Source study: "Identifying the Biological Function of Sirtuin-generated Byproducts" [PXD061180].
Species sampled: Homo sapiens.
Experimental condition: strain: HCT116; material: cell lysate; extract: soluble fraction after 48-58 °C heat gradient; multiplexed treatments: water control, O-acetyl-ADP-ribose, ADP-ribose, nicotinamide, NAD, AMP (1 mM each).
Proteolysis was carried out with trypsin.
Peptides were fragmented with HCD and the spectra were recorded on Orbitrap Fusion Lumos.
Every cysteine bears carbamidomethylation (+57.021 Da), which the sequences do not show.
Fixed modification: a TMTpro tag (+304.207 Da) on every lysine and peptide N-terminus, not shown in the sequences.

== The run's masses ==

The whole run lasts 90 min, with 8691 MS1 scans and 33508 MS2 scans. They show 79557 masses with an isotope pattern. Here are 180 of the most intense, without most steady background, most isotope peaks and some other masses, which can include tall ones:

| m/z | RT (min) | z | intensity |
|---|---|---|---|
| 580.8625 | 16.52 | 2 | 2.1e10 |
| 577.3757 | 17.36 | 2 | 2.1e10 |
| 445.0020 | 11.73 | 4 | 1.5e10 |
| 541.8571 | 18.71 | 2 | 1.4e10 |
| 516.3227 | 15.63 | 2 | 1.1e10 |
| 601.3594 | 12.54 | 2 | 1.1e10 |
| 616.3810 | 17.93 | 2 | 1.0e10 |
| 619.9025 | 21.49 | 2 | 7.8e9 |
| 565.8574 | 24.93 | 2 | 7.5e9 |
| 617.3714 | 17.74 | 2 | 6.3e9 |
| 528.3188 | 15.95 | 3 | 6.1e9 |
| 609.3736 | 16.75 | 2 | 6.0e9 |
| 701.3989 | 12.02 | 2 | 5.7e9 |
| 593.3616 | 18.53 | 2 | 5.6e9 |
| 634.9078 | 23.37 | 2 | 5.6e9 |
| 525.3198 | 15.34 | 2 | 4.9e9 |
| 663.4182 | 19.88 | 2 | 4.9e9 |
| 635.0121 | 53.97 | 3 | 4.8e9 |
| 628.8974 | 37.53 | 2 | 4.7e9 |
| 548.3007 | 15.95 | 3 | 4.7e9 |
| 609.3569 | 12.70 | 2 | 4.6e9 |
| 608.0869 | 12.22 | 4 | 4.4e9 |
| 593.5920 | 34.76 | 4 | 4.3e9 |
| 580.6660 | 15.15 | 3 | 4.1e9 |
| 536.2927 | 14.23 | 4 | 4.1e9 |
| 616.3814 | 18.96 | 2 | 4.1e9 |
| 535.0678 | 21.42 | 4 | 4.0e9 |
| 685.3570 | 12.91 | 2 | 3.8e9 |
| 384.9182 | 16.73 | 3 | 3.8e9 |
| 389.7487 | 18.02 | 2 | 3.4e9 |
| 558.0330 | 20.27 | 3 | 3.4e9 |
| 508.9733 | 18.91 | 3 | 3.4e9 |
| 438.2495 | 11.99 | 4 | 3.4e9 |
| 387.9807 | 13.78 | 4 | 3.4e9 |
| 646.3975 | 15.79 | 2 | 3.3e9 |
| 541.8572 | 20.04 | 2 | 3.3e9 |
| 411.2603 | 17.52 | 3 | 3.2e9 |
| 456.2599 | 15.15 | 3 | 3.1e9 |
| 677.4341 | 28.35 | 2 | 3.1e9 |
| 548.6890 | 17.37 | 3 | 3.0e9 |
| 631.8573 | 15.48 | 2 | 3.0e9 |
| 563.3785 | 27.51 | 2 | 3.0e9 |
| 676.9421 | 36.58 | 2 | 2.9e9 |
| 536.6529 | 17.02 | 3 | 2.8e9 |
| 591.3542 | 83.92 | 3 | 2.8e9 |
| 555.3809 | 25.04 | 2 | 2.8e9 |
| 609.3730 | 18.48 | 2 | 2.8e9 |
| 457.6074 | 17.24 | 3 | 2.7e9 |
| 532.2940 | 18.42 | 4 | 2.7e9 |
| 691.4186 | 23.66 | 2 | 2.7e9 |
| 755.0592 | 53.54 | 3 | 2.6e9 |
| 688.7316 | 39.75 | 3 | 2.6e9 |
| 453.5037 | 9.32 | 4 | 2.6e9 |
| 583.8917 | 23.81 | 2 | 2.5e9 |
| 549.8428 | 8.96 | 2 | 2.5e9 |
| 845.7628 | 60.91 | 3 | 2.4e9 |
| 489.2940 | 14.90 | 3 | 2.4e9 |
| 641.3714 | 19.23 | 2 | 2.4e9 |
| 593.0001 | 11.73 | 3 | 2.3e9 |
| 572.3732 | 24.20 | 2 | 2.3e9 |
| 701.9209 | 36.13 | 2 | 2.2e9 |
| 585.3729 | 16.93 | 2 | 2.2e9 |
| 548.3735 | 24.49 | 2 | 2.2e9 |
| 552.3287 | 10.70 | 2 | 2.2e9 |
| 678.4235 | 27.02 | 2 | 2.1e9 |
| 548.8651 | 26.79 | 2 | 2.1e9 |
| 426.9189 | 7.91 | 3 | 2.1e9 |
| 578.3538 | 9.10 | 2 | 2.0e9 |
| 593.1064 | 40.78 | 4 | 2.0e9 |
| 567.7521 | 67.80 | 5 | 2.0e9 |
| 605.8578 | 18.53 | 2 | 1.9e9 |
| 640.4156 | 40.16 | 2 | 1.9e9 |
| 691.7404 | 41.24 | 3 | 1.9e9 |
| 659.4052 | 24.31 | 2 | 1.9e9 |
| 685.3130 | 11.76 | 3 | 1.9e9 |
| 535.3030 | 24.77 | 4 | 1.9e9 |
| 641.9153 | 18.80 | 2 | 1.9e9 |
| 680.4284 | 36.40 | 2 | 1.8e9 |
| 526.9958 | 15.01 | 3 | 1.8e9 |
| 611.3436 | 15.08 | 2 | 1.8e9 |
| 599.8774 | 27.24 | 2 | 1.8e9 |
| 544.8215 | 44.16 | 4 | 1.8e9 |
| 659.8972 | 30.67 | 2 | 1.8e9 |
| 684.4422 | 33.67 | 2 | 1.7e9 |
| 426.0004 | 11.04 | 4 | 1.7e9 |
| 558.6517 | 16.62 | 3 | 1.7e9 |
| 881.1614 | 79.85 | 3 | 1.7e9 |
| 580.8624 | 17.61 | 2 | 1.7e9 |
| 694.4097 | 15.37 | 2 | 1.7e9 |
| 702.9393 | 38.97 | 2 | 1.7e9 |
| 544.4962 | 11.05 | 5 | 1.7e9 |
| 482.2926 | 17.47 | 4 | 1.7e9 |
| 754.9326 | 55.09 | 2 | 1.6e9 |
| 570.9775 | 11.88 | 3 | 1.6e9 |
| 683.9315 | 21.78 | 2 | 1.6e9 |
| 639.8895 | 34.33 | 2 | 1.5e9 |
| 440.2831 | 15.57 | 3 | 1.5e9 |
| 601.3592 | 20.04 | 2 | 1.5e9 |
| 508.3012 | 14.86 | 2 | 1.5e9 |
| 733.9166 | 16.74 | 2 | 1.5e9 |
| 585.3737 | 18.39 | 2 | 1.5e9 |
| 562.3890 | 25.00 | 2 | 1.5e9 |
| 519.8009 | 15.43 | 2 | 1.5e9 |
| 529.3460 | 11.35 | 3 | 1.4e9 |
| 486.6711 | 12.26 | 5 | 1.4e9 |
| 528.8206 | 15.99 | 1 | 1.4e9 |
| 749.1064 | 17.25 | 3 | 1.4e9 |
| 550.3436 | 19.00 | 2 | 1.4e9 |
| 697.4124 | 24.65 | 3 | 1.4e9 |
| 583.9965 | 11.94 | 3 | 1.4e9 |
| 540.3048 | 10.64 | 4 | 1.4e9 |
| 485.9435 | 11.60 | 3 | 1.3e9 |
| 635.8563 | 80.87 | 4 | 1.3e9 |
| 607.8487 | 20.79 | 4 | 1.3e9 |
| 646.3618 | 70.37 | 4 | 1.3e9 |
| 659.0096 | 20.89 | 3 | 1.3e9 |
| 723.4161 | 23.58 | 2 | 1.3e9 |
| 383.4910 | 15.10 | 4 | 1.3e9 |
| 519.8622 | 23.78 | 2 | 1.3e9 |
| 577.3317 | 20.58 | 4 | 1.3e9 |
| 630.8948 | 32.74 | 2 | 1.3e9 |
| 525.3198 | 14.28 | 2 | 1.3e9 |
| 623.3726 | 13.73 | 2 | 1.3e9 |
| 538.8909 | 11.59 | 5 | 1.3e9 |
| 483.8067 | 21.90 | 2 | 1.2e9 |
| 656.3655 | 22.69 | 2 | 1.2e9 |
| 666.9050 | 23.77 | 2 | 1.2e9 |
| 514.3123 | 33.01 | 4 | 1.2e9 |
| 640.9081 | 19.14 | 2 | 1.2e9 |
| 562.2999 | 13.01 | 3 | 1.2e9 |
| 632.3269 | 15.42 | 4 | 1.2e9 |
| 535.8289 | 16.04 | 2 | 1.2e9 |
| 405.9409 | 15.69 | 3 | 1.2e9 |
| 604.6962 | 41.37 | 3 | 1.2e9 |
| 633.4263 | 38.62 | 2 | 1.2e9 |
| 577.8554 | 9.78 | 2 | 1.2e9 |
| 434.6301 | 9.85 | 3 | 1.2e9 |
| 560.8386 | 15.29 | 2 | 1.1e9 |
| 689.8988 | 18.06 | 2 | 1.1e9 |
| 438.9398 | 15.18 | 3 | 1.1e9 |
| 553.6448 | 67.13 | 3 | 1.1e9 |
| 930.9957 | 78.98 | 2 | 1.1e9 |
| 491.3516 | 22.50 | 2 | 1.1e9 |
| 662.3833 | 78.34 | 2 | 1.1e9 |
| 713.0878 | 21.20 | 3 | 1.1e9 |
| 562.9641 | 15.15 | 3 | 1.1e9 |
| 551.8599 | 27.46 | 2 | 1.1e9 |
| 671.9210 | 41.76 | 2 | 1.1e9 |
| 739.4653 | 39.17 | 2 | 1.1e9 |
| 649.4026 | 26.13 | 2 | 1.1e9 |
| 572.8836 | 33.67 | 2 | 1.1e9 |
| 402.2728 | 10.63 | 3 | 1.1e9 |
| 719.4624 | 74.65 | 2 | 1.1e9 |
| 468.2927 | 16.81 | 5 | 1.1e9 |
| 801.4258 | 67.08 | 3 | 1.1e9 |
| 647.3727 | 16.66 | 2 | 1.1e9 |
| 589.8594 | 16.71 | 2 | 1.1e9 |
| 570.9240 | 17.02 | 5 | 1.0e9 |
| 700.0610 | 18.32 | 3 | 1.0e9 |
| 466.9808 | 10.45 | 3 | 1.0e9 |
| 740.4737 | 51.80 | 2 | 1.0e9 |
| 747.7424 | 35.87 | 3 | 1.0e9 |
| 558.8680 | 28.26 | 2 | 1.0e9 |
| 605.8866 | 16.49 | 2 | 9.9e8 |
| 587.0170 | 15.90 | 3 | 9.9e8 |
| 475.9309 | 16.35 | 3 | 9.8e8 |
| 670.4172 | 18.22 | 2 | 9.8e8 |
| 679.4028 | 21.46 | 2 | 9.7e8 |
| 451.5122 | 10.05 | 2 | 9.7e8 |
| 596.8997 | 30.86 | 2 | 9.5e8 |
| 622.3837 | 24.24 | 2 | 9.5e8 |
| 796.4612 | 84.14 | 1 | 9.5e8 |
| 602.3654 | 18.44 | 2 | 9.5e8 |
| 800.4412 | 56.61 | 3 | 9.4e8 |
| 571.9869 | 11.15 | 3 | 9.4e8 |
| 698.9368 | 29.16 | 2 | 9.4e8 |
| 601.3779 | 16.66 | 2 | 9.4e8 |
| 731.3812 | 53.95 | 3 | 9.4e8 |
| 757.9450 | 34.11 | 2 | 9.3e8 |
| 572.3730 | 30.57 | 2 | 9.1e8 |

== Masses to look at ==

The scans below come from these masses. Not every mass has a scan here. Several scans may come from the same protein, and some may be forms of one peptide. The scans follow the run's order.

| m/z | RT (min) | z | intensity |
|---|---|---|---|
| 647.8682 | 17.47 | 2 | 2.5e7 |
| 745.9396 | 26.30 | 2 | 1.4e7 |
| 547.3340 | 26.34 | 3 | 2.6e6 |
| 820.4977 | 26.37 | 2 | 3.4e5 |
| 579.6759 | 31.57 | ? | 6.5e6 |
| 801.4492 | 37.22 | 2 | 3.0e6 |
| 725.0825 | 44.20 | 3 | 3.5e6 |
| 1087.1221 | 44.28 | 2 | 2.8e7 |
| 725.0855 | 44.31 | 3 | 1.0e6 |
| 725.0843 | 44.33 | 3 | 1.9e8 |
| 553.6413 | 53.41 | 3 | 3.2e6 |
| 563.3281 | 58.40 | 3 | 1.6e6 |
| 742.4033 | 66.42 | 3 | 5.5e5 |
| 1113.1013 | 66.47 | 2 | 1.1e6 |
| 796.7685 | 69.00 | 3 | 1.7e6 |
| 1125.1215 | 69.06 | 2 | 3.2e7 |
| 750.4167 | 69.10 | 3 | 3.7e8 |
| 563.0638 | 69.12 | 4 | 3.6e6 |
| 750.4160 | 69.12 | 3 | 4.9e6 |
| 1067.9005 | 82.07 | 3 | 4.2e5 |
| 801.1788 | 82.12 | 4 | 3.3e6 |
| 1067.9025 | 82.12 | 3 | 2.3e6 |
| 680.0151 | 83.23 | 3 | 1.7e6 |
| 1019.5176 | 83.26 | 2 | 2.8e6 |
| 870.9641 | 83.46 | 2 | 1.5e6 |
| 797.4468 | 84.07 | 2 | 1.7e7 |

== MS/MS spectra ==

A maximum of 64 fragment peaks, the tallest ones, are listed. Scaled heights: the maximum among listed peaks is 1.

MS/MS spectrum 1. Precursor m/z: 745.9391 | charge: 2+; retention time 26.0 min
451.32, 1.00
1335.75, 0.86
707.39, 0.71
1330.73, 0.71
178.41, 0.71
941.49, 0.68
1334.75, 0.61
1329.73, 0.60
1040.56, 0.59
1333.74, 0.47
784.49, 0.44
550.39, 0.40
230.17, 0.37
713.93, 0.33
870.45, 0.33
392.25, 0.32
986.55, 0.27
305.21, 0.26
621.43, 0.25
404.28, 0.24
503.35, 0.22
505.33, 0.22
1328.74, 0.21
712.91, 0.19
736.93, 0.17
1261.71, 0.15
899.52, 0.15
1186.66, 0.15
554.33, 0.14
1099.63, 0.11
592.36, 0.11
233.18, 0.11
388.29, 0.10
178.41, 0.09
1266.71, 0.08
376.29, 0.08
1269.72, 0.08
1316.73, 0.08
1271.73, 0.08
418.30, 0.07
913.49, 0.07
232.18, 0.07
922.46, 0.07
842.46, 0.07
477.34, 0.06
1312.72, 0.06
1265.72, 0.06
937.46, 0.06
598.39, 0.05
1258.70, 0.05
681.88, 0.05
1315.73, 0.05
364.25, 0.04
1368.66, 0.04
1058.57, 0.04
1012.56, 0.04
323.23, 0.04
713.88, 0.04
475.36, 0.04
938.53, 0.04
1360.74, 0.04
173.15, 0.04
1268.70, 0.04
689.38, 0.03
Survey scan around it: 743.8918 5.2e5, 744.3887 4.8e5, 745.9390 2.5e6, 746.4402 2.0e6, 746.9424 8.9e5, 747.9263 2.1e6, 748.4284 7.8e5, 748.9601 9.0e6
What each peak is: 451.32 y1 +K, 550.39 y2 +V, 621.43 y3 +A, 784.49 y4 +Y, 899.52 y5 +D, 986.55 y6 +S, 1099.63 y7 +I, 392.25 b1 +S, 505.33 b2 +I, 592.36 b3 +S, 707.39 b4 +D, 870.45 b5 +Y, 941.49 b6 +A, 1040.56 b7 +V, 689.38 b4-H2O, 364.25 a1, 477.34 a2, 842.46 a5, 913.49 a6, 1012.56 a7, 736.93 precursor-H2O++, 305.21 cleaved tag
Interpretation: SISDYAVK (0.99)
Protein: Protein arginine N-methyltransferase 1 (PRMT1, Q99873)

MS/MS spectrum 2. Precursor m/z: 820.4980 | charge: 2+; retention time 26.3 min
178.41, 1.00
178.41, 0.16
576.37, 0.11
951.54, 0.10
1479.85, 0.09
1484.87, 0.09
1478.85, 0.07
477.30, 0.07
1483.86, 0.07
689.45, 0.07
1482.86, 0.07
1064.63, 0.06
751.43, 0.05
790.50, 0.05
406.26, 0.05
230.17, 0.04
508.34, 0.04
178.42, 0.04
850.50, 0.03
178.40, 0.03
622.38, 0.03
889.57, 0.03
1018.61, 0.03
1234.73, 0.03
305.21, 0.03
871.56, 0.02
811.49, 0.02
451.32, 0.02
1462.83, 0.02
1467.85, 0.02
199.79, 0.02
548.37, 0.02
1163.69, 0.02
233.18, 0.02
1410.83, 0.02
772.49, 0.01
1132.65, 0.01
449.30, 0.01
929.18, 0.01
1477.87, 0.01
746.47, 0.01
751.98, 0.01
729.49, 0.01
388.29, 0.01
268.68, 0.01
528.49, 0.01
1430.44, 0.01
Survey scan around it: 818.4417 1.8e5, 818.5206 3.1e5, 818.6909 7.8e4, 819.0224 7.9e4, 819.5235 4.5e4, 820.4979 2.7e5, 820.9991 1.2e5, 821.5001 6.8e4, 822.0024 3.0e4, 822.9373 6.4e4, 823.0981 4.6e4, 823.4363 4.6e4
What each peak is: 451.32 y1 +K, 508.34 y2 +G, 622.38 y3 +N, 751.43 y4 +E, 850.50 y5 +V, 951.54 y6 +T, 1064.63 y7 +I, 1163.69 y8 +V, 1234.73 y9 +A, 406.26 b1 +T, 477.30 b2 +A, 576.37 b3 +V, 689.45 b4 +I, 790.50 b5 +T, 889.57 b6 +V, 1018.61 b7 +E, 1132.65 b8 +N, 772.49 b5-H2O, 871.56 b6-H2O, 449.30 a2, 548.37 a3, 811.49 precursor-H2O++, 305.21 cleaved tag
Interpretation: TAVITVENGK (0.99)
Protein: Kynurenine/alpha-aminoadipate aminotransferase, mitochondrial (AADAT, Q8N5Z0)

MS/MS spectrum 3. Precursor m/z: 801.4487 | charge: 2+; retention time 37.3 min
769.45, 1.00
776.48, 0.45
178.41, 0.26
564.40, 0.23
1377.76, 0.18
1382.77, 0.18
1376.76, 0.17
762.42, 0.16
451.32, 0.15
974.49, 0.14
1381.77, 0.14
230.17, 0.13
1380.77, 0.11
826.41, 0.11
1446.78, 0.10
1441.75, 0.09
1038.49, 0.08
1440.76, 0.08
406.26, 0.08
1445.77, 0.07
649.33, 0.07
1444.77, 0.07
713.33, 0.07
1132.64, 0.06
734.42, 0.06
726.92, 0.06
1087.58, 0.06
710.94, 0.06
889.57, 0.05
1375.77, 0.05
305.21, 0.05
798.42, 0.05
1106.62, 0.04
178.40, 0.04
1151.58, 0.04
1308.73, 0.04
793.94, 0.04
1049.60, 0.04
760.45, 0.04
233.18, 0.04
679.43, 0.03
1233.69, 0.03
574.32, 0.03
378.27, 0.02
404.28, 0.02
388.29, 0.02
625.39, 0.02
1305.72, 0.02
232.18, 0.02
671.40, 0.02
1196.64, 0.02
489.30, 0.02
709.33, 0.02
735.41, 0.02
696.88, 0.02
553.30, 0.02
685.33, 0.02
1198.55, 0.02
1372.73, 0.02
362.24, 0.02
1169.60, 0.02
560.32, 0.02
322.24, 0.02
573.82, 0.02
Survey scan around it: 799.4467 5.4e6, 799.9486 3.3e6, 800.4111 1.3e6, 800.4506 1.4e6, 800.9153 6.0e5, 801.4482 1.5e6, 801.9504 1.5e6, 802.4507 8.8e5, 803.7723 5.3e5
What each peak is: 451.32 y1 +K, 564.40 y2 +L, 679.43 y3 +D, 776.48 y4 +P, 889.57 y5 +L, 1049.60 y6 +C, 1196.64 y7 +M[+15.9949], 406.26 b1 +T, 553.30 b2 +M[+15.9949], 713.33 b3 +C, 826.41 b4 +L, 1038.49 b6 +PD, 1151.58 b7 +L, 1132.64 y7-CH4SO, 489.30 b2-CH4SO, 649.33 b3-CH4SO, 762.42 b4-CH4SO, 974.49 b6-CH4SO, 1087.58 b7-CH4SO, 378.27 a1, 685.33 a3, 798.42 a4, 769.45 precursor-CH4SO++, 305.21 cleaved tag
Interpretation: TM[+15.9949]CLPDLK (0.99)
Protein: GDP-fucose protein O-fucosyltransferase 1 (POFUT1, Q9H488)

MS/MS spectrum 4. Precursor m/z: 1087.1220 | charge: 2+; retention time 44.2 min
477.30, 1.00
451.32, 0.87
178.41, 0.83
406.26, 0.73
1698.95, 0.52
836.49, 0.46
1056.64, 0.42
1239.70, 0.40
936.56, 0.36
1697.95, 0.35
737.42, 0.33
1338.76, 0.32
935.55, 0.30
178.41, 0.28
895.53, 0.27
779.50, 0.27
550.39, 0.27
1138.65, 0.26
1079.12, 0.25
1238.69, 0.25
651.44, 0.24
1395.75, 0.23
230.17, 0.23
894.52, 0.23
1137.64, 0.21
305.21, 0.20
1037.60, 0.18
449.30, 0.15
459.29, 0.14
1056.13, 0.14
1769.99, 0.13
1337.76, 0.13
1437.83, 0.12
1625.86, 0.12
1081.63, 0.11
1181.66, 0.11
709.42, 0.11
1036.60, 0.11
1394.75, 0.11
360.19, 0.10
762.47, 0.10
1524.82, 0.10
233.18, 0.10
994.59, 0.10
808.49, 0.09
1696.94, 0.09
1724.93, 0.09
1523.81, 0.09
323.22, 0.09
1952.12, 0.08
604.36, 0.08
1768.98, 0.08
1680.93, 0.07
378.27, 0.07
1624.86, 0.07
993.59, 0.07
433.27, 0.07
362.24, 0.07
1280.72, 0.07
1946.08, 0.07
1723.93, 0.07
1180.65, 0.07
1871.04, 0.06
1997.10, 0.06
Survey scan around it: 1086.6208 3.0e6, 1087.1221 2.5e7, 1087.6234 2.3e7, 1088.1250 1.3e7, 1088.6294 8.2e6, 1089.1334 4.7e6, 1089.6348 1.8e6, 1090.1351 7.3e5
What each peak is: 451.32 y1 +K, 550.39 y2 +V, 651.44 y3 +T, 779.50 y4 +Q, 894.52 y5 +D, 993.59 y6 +V, 1137.64 y8 +GS, 1238.69 y9 +T, 1337.76 y10 +V, 1696.94 y13 +PYV, 406.26 b1 +T, 477.30 b2 +A, 737.42 b4 +PY, 836.49 b5 +V, 935.55 b6 +V, 1036.60 b7 +T, 1180.65 b9 +GS, 1394.75 b11 +VD, 762.47 y4-NH3, 459.29 b2-H2O, 378.27 a1, 449.30 a2, 709.42 a4, 808.49 a5, 360.19 int PYV, 305.21 cleaved tag, 1138.65 y8 isotope
Interpretation: TAPYVVTGSVDQTVK (0.99)
Protein: Platelet-activating factor acetylhydrolase IB subunit beta (PAFAH1B1, P43034)

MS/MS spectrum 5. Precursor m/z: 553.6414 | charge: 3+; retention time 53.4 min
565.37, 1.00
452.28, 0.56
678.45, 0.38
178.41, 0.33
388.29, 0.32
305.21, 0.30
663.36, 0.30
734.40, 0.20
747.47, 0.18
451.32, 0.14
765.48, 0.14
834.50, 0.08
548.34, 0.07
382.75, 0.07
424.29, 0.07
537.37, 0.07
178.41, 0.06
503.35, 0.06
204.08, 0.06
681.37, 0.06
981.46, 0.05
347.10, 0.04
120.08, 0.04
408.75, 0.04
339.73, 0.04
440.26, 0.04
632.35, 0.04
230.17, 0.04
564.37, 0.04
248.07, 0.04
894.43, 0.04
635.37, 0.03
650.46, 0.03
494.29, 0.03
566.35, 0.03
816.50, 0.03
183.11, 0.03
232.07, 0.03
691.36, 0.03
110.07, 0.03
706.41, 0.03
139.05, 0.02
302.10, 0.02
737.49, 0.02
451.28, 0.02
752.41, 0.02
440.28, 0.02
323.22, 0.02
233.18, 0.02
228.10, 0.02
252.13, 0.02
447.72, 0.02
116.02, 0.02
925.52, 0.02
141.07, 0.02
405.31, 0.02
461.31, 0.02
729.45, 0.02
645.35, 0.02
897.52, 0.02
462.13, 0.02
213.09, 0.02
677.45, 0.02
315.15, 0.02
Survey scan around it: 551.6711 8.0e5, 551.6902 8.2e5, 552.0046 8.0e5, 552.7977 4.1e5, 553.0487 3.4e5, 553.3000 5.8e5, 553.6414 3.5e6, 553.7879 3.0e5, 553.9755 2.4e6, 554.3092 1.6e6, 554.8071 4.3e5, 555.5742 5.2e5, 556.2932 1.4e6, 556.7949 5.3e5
What each peak is: -
Interpretation: no reliable match

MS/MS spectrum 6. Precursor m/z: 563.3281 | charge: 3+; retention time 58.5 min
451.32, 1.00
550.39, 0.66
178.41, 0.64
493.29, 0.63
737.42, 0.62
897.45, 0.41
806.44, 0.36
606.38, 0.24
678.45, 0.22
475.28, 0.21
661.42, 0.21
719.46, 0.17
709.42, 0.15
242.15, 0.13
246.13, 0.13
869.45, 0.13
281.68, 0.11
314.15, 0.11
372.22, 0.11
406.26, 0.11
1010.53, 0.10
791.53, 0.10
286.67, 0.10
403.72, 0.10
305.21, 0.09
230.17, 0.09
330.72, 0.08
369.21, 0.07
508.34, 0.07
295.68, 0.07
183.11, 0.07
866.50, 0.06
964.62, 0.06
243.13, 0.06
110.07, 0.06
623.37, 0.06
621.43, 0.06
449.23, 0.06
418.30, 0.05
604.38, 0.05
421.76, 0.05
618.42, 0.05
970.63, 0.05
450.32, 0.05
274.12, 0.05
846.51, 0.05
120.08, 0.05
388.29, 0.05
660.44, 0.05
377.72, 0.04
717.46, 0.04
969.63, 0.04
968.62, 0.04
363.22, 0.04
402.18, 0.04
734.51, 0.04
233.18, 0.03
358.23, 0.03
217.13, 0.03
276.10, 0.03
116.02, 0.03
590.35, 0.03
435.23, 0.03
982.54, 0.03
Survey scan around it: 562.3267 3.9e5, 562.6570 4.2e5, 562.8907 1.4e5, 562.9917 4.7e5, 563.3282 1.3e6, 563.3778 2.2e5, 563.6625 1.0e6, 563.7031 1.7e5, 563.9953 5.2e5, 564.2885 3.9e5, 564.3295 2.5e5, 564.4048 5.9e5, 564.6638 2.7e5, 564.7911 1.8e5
What each peak is: 451.32 y1 +K, 550.39 y2 +V, 678.45 y3 +Q, 791.53 y4 +L, 406.26 b1 +T, 493.29 b2 +S, 590.35 b3 +P, 737.42 b4 +F, 897.45 b5 +C, 1010.53 b6 +L, 660.44 y3-H2O, 661.42 y3-NH3, 475.28 b2-H2O, 709.42 a4, 869.45 a5, 982.54 a6, 242.15 int LQ, 246.13 int CL-CO, 274.12 int CL, 402.18 int CLQ, 120.08 immonium F, 305.21 cleaved tag
Interpretation: TSPFCLQVK (0.99)
Protein: Protein arginine N-methyltransferase 1 (PRMT1, Q99873)

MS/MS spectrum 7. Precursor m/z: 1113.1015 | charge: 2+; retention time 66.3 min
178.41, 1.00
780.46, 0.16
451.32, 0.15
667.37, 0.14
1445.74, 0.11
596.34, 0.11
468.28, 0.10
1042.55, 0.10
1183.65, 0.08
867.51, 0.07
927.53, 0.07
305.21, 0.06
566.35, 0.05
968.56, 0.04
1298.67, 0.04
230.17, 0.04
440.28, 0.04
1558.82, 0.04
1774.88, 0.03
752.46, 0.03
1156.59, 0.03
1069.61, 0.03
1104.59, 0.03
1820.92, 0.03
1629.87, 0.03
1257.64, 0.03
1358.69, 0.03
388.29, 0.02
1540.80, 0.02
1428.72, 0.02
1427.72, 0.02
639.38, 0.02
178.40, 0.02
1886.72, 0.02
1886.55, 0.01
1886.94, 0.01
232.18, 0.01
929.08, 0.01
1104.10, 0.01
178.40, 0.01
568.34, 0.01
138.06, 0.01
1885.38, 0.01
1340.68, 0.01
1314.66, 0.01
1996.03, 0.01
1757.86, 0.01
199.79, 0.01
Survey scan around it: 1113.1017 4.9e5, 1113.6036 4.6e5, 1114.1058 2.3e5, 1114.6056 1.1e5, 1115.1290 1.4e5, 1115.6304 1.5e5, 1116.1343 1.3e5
What each peak is: 451.32 y1 +K, 566.35 y2 +D, 867.51 y5 +SLT, 968.56 y6 +T, 1069.61 y7 +T, 1183.65 y8 +N, 1298.67 y9 +D, 1629.87 y12 +AIF, 468.28 b1 +Y, 596.34 b2 +Q, 667.37 b3 +A, 780.46 b4 +I, 927.53 b5 +F, 1042.55 b6 +D, 1156.59 b7 +N, 1257.64 b8 +T, 1358.69 b9 +T, 1558.82 b11 +SL, 1774.88 b13 +TD, 1340.68 b9-H2O, 1427.72 b10-H2O, 1540.80 b11-H2O, 1757.86 b13-NH3, 440.28 a1, 568.34 a2, 639.38 a3, 752.46 a4, 1104.10 precursor-H2O++, 1104.59 precursor-NH3++, 305.21 cleaved tag, 1428.72 b10-H2O isotope
Interpretation: YQAIFDNTTSLTDK (0.99)
Protein: Receptor-interacting serine/threonine-protein kinase 1 (RIPK1, Q13546)

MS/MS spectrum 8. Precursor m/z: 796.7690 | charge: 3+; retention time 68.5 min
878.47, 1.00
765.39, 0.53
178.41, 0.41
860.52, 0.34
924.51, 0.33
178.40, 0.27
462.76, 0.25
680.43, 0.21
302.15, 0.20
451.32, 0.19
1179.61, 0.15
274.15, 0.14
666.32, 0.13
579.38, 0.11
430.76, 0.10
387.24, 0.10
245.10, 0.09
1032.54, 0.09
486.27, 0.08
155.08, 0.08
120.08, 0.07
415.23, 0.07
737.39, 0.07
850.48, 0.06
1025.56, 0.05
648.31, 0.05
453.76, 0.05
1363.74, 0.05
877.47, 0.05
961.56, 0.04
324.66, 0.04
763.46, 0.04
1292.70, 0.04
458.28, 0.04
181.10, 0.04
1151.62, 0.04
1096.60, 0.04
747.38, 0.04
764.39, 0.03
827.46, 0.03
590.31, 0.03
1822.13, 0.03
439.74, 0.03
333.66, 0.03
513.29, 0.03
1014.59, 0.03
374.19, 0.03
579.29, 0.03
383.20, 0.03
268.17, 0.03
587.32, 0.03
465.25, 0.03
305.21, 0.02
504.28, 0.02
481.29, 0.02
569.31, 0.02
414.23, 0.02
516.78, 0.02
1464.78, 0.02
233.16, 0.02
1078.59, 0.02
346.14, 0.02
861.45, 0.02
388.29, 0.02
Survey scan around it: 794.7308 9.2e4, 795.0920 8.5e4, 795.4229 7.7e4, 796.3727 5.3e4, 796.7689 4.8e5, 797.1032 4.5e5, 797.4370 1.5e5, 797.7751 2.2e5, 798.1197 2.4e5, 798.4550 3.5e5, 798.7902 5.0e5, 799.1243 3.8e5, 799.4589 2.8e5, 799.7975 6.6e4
What each peak is: 451.32 y1 +K, 579.38 y2 +Q, 680.43 y3 +T, 827.46 y4 +M[+15.9949], 414.23 y4++, 924.51 y5 +P, 462.76 y5++, 1025.56 y6 +T, 513.29 y6++, 1096.60 y7 +A, 465.25 b1 +C, 579.29 b2 +N, 666.32 b3 +S, 765.39 b4 +V, 878.47 b5 +L, 1032.54 b7 +PG, 1179.61 b8 +F, 1292.70 b9 +I, 1363.74 b10 +A, 1464.78 b11 +T, 763.46 y4-CH4SO, 860.52 y5-CH4SO, 430.76 y5-CH4SO++, 453.76 y5-H2O++, 961.56 y6-CH4SO, 481.29 y6-CH4SO++, 504.28 y6-H2O++, 1078.59 y7-H2O, 648.31 b3-H2O, 747.38 b4-H2O, 861.45 b5-NH3, 737.39 a4, 850.48 a5, 1151.62 a8, 155.08 int PG, 245.10 int PM[+15.9949], 268.17 int LPG, 302.15 int PGF, 346.14 int TPM[+15.9949], 415.23 int LPGF, 486.27 int PGFIA, 587.32 int PGFIAT, 120.08 immonium F, 305.21 cleaved tag
Interpretation: CNSVLPGFIATPM[+15.9949]TQK (0.99)
Protein: (3R)-3-hydroxyacyl-CoA dehydrogenase (HSD17B8, Q92506)

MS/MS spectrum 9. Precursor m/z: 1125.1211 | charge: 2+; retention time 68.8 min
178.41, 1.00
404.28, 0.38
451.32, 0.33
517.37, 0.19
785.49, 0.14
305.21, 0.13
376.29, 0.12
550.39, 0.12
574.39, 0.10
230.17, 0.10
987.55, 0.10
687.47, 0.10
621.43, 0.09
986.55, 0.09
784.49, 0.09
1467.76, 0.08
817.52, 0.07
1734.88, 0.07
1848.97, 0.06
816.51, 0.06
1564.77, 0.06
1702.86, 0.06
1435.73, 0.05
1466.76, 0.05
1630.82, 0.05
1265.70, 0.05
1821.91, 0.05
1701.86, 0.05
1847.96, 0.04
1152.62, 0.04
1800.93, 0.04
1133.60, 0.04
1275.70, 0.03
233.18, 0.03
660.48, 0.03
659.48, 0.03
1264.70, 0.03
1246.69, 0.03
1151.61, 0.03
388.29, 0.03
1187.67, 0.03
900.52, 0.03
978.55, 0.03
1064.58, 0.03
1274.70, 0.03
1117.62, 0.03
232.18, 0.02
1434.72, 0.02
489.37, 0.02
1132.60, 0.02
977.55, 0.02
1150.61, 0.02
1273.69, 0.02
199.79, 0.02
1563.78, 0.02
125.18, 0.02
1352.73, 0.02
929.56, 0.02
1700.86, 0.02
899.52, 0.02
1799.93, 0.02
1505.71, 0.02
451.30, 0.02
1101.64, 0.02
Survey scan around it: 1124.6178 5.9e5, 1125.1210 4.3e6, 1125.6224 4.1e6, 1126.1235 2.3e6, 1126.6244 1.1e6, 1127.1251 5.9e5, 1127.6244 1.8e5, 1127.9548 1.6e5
Relative to scan 1, this peptide measures about 758.36 Da heavier. Recurring here: that scan's y1, y2, y3, y4, y5 and y6. Moved by the same mass: scan 1's b1 to 1150.61 (b8 here).
What each peak is: 451.32 y1 +K, 550.39 y2 +V, 621.43 y3 +A, 784.49 y4 +Y, 899.52 y5 +D, 986.55 y6 +S, 1273.69 y9 +SSI, 404.28 b1 +V, 517.37 b2 +I, 574.39 b3 +G, 687.47 b4 +I, 816.51 b5 +E, 1150.61 b8 +CSS, 1132.60 b8-H2O, 376.29 a1, 489.37 a2, 659.48 a4, 305.21 cleaved tag, 817.52 b5 isotope, 987.55 y6 isotope, 1151.61 b8 isotope, 1152.62 b8 2nd isotope, 1274.70 y9 isotope, 1275.70 y9 2nd isotope
Interpretation: VIGIECSSISDYAVK (0.99)
Protein: Protein arginine N-methyltransferase 1 (PRMT1, Q99873)

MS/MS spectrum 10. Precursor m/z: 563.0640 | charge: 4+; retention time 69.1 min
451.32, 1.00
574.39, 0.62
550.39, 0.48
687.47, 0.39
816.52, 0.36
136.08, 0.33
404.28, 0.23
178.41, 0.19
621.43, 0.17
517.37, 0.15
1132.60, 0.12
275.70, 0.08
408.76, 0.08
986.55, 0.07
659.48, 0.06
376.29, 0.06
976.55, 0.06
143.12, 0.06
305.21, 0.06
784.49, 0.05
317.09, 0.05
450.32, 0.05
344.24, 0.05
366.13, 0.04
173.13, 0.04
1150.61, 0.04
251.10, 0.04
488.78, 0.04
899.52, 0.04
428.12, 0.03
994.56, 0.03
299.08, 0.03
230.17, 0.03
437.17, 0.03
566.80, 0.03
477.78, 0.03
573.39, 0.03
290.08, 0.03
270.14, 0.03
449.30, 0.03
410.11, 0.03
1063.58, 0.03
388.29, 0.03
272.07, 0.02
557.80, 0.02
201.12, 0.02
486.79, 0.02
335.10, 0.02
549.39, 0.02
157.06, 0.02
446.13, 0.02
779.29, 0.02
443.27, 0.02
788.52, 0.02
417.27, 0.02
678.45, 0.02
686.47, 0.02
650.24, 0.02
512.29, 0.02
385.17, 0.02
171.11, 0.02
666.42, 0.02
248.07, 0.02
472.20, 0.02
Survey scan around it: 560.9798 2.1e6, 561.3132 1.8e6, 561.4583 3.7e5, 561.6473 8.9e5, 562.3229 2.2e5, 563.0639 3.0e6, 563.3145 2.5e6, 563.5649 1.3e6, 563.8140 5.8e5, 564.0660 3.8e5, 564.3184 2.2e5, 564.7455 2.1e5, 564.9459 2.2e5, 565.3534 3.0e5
Same neutral mass as scan 9, at another charge and at about the same time. The peaks in common include scan 9's b5, b8, y1, y2, y3, y4, y5 and y6.
What each peak is: 451.32 y1 +K, 550.39 y2 +V, 275.70 y2++, 621.43 y3 +A, 784.49 y4 +Y, 899.52 y5 +D, 986.55 y6 +S, 404.28 b1 +V, 517.37 b2 +I, 574.39 b3 +G, 687.47 b4 +I, 816.52 b5 +E, 976.55 b6 +C, 1063.58 b7 +S, 1150.61 b8 +S, 1132.60 b8-H2O, 376.29 a1, 659.48 a4, 788.52 a5, 143.12 int IG-CO, 171.11 int IG, 173.13 int SI-CO, 201.12 int SI, 248.07 int CS, 272.07 int EC-H2O, 290.08 int EC, 317.09 int CSS-H2O, 335.10 int CSS, 366.13 int SDY, 437.17 int SDYA, 136.08 immonium Y, 305.21 cleaved tag
Interpretation: VIGIECSSISDYAVK (0.99)
Protein: Protein arginine N-methyltransferase 1 (PRMT1, Q99873)

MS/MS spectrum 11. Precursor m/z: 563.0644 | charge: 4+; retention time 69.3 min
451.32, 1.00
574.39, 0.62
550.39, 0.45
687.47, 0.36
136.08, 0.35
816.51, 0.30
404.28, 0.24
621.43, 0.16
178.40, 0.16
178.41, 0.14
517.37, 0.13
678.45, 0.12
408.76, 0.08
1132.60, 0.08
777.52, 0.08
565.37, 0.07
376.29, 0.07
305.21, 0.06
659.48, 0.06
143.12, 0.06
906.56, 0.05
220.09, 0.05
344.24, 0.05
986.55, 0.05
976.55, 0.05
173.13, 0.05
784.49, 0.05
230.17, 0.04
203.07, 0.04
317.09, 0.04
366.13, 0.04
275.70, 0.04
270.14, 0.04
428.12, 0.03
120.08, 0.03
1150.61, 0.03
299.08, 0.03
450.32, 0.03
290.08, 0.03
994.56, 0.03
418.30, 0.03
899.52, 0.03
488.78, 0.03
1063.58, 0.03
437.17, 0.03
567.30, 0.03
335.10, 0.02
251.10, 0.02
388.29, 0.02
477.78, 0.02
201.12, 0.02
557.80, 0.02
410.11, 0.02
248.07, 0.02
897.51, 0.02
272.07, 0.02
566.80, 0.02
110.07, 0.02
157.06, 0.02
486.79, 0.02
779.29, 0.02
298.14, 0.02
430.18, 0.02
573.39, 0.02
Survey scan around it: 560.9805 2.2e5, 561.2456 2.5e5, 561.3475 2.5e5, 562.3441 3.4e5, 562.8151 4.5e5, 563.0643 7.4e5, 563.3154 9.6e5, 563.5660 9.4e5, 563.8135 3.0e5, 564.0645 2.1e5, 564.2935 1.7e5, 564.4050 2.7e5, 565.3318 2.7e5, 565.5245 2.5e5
The same neutral mass as scan 9, at another charge. Shared peaks include that scan's b5, b8, y1, y2, y3, y4, y5 and y6.
What each peak is: 451.32 y1 +K, 550.39 y2 +V, 275.70 y2++, 621.43 y3 +A, 784.49 y4 +Y, 899.52 y5 +D, 986.55 y6 +S, 404.28 b1 +V, 517.37 b2 +I, 574.39 b3 +G, 687.47 b4 +I, 816.51 b5 +E, 976.55 b6 +C, 1063.58 b7 +S, 1150.61 b8 +S, 1132.60 b8-H2O, 376.29 a1, 659.48 a4, 173.13 int SI-CO, 201.12 int SI, 203.07 int SD, 248.07 int CS, 272.07 int EC-H2O, 290.08 int EC, 317.09 int CSS-H2O, 335.10 int CSS, 366.13 int SDY, 437.17 int SDYA, 136.08 immonium Y, 305.21 cleaved tag
Interpretation: VIGIECSSISDYAVK (0.99)
Protein: Protein arginine N-methyltransferase 1 (PRMT1, Q99873)

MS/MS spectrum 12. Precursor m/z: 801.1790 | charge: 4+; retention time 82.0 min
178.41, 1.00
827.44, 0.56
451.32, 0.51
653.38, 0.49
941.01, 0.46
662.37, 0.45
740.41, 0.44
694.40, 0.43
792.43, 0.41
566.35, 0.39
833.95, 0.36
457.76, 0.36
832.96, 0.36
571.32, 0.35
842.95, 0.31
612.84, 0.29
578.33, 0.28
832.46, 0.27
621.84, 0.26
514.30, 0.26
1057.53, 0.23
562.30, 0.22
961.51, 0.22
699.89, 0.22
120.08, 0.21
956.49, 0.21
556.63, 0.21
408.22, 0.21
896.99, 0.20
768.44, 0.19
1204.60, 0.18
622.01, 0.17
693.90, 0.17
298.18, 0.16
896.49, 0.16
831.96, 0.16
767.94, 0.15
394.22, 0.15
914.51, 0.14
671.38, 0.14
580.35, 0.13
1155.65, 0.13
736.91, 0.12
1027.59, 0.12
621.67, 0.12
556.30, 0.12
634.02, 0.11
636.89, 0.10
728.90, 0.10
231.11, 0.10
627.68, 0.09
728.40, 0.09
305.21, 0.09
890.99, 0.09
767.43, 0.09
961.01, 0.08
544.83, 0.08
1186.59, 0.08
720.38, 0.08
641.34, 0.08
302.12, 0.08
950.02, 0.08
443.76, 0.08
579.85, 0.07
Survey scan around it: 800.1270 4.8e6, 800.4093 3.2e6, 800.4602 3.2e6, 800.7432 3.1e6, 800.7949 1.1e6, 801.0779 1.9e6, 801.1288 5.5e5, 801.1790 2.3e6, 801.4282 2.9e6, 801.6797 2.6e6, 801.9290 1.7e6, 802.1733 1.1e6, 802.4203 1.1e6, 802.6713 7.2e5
What each peak is: 451.32 y1 +K, 566.35 y2 +D, 653.38 y3 +S, 740.41 y4 +S, 827.44 y5 +S, 956.49 y6 +E, 1057.53 y7 +T, 1204.60 y8 +F, 571.32 b2 +EH, 408.22 b4++ +PF, 914.51 b5 +V, 457.76 b5++, 1027.59 b6 +L, 514.30 b6++, 1155.65 b7 +Q, 578.33 b7++, 621.84 b8++ +S, 671.38 b9++ +V, 699.89 b10++ +G, 728.40 b11++ +G, 792.43 b12++ +Q, 842.95 b13++ +T, 950.02 b15++ +LT, 1186.59 y8-H2O, 896.49 b5-H2O, 612.84 b8-H2O++, 662.37 b9-H2O++, 833.95 b13-H2O++, 941.01 b15-H2O++, 120.08 immonium F, 305.21 cleaved tag, 728.90 b11++ isotope
Interpretation: EHPFVLQSVGGQTLTVFTESSSDK (0.99)
Protein: General transcription factor IIF subunit 2 (GTF2F2, P13984)

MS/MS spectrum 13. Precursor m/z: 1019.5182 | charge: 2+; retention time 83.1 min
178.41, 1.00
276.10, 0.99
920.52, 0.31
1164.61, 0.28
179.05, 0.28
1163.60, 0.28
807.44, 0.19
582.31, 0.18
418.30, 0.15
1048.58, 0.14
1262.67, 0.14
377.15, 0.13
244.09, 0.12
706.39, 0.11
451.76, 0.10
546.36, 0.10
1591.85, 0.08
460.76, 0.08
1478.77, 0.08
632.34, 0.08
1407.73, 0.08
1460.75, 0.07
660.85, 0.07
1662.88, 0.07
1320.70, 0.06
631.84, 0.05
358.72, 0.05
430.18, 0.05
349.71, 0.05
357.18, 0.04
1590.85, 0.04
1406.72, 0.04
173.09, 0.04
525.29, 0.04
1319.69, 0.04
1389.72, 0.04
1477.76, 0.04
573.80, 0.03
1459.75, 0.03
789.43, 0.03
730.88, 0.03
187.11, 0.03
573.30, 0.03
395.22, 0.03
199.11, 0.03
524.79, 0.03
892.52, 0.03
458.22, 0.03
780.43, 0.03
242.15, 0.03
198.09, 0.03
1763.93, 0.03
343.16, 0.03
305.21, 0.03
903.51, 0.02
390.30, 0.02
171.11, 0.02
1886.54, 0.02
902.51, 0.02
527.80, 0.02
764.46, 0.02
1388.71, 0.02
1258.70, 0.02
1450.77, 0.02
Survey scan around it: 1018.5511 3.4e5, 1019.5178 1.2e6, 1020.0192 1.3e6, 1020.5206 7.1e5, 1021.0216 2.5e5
What each peak is: 179.05 y1 +C, 276.10 y2 +P, 377.15 y3 +T, 418.30 b1 +I, 546.36 b2 +Q, 706.39 b3 +C, 807.44 b4 +T, 920.52 b5 +L, 1048.58 b6 +Q, 1163.60 b7 +D, 1262.67 b8 +V, 1319.69 b9 +G, 1406.72 b10 +S, 1477.76 b11 +A, 1590.85 b12 +L, 430.18 y4-H2O, 789.43 b4-H2O, 902.51 b5-H2O, 1388.71 b10-H2O, 1459.75 b11-H2O, 390.30 a1, 892.52 a5, 171.11 int TP-CO, 173.09 int AT, 199.11 int TP, 242.15 int LQ, 244.09 int QD, 343.16 int QDV, 357.18 int LQD, 458.22 int TLQD, 305.21 cleaved tag, 903.51 b5-H2O isotope, 1164.61 b7 isotope, 1389.72 b10-H2O isotope
Interpretation: IQCTLQDVGSALATPC (0.99)
Protein: Corrinoid adenosyltransferase MMAB (MMAB, Q96EY8)

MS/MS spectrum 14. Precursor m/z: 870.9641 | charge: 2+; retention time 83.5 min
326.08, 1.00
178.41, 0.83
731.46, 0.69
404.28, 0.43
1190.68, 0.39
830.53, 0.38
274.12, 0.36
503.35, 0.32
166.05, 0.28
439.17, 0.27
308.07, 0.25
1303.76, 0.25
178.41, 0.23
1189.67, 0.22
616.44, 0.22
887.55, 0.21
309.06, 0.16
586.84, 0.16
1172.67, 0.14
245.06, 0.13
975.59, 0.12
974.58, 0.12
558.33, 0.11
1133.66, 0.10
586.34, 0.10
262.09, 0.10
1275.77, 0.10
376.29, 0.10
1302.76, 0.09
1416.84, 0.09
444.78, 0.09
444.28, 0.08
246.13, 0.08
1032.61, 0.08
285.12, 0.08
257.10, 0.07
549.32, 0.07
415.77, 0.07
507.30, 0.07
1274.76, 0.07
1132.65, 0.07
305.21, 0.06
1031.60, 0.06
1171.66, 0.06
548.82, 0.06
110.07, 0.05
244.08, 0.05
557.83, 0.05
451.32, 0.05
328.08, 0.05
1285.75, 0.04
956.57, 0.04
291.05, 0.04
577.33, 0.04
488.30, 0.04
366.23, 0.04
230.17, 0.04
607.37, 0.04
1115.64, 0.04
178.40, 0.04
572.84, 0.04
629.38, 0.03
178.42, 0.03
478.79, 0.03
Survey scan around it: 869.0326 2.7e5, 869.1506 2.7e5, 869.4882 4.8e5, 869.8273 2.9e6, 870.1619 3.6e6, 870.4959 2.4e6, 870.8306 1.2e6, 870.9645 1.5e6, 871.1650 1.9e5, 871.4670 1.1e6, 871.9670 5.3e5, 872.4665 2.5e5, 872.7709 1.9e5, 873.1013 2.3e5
What each peak is: 166.05 y1 +M[+15.9949], 326.08 y2 +C, 439.17 y3 +L, 404.28 b1 +V, 503.35 b2 +V, 616.44 b3 +L, 731.46 b4 +D, 830.53 b5 +V, 887.55 b6 +G, 974.58 b7 +S, 1031.60 b8 +G, 1132.65 b9 +T, 1189.67 b10 +G, 1302.76 b11 +I, 262.09 y2-CH4SO, 308.07 y2-H2O, 956.57 b7-H2O, 1171.66 b10-H2O, 376.29 a1, 1274.76 a11, 246.13 int LC-CO, 274.12 int LC, 305.21 cleaved tag, 975.59 b7 isotope, 1275.77 a11 isotope
Interpretation: VVLDVGSGTGILCM[+15.9949] (0.99)
Protein: Protein arginine N-methyltransferase 1 (PRMT1, Q99873)

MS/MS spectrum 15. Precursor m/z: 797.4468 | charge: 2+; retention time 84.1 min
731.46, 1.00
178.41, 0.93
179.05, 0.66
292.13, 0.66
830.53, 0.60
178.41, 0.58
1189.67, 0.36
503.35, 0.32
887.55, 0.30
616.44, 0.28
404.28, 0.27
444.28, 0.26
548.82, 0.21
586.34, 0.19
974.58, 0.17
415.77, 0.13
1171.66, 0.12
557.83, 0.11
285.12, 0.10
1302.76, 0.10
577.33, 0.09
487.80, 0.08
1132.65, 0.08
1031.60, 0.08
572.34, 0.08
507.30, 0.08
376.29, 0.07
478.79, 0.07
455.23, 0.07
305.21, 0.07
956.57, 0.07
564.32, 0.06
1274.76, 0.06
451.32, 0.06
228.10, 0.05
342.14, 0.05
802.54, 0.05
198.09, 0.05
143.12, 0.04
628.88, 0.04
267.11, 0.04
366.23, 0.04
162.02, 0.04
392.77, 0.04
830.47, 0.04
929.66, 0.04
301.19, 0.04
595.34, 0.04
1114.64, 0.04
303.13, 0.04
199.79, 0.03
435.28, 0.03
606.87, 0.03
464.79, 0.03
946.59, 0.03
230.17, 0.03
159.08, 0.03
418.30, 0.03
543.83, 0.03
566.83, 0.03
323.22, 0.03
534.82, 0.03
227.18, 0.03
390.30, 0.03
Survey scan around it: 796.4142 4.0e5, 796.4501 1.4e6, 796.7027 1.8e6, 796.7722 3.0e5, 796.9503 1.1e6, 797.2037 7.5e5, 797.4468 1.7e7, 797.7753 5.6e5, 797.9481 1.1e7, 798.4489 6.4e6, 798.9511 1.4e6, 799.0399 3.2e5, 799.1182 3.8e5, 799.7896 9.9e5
Relative to scan 14, the neutral mass is about 147.03 Da lighter. Recurring here: that scan's b4, b5, b6, b7, b8, b9, b10 and b11. Moved by the same mass: that scan's y2 to 179.05 (y1 here), y3 to 292.13 (y2 here).
What each peak is: 179.05 y1 +C, 292.13 y2 +L, 404.28 b1 +V, 503.35 b2 +V, 616.44 b3 +L, 731.46 b4 +D, 830.53 b5 +V, 887.55 b6 +G, 974.58 b7 +S, 1031.60 b8 +G, 1132.65 b9 +T, 1189.67 b10 +G, 1302.76 b11 +I, 956.57 b7-H2O, 1114.64 b9-H2O, 1171.66 b10-H2O, 376.29 a1, 802.54 a5, 946.59 a7, 1274.76 a11, 159.08 int GT, 227.18 int IL, 303.13 int GSGT, 305.21 cleaved tag
Interpretation: VVLDVGSGTGILC (0.99)
Protein: Protein arginine N-methyltransferase 1 (PRMT1, Q99873)

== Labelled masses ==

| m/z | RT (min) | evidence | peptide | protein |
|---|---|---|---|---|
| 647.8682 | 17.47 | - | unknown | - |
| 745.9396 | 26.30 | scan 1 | SISDYAVK | PRMT1 |
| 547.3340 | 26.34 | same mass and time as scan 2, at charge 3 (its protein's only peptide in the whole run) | TAVITVENGK | AADAT (rests on one peptide) |
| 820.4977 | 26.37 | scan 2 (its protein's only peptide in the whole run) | TAVITVENGK | AADAT (rests on one peptide) |
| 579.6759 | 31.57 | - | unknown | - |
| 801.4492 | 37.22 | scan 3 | TM[+15.9949]CLPDLK | POFUT1 |
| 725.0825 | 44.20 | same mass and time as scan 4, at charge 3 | TAPYVVTGSVDQTVK | PAFAH1B1 |
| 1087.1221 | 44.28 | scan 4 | TAPYVVTGSVDQTVK | PAFAH1B1 |
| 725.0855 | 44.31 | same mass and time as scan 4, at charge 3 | TAPYVVTGSVDQTVK | PAFAH1B1 |
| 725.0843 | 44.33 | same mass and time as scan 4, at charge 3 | TAPYVVTGSVDQTVK | PAFAH1B1 |
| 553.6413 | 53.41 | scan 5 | unknown | - |
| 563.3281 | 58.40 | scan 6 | TSPFCLQVK | PRMT1 |
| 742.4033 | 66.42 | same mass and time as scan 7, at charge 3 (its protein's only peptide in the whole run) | YQAIFDNTTSLTDK | RIPK1 (rests on one peptide) |
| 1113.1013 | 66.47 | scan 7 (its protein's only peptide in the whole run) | YQAIFDNTTSLTDK | RIPK1 (rests on one peptide) |
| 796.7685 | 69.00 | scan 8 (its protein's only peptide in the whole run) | CNSVLPGFIATPM[+15.9949]TQK | HSD17B8 (rests on one peptide) |
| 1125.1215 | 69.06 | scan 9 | VIGIECSSISDYAVK | PRMT1 |
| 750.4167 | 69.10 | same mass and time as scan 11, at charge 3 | VIGIECSSISDYAVK | PRMT1 |
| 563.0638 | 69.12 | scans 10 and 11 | VIGIECSSISDYAVK | PRMT1 |
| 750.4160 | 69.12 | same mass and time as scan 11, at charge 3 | VIGIECSSISDYAVK | PRMT1 |
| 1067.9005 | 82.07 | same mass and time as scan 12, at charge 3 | EHPFVLQSVGGQTLTVFTESSSDK | GTF2F2 |
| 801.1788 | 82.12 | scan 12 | EHPFVLQSVGGQTLTVFTESSSDK | GTF2F2 |
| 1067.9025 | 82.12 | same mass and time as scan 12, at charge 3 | EHPFVLQSVGGQTLTVFTESSSDK | GTF2F2 |
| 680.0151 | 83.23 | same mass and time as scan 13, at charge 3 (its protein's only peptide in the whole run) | IQCTLQDVGSALATPC | MMAB (rests on one peptide) |
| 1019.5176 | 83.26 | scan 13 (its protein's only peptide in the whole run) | IQCTLQDVGSALATPC | MMAB (rests on one peptide) |
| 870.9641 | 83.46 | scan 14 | VVLDVGSGTGILCM[+15.9949] | PRMT1 |
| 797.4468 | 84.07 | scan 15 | VVLDVGSGTGILC | PRMT1 |

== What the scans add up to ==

- Scans 1, 6, 9, 10, 11, 14 and 15: 5 peptides of Protein arginine N-methyltransferase 1 (PRMT1, Q99873). These scans cover residues 91-104, 114-128 and 268-276 of its 371 residues.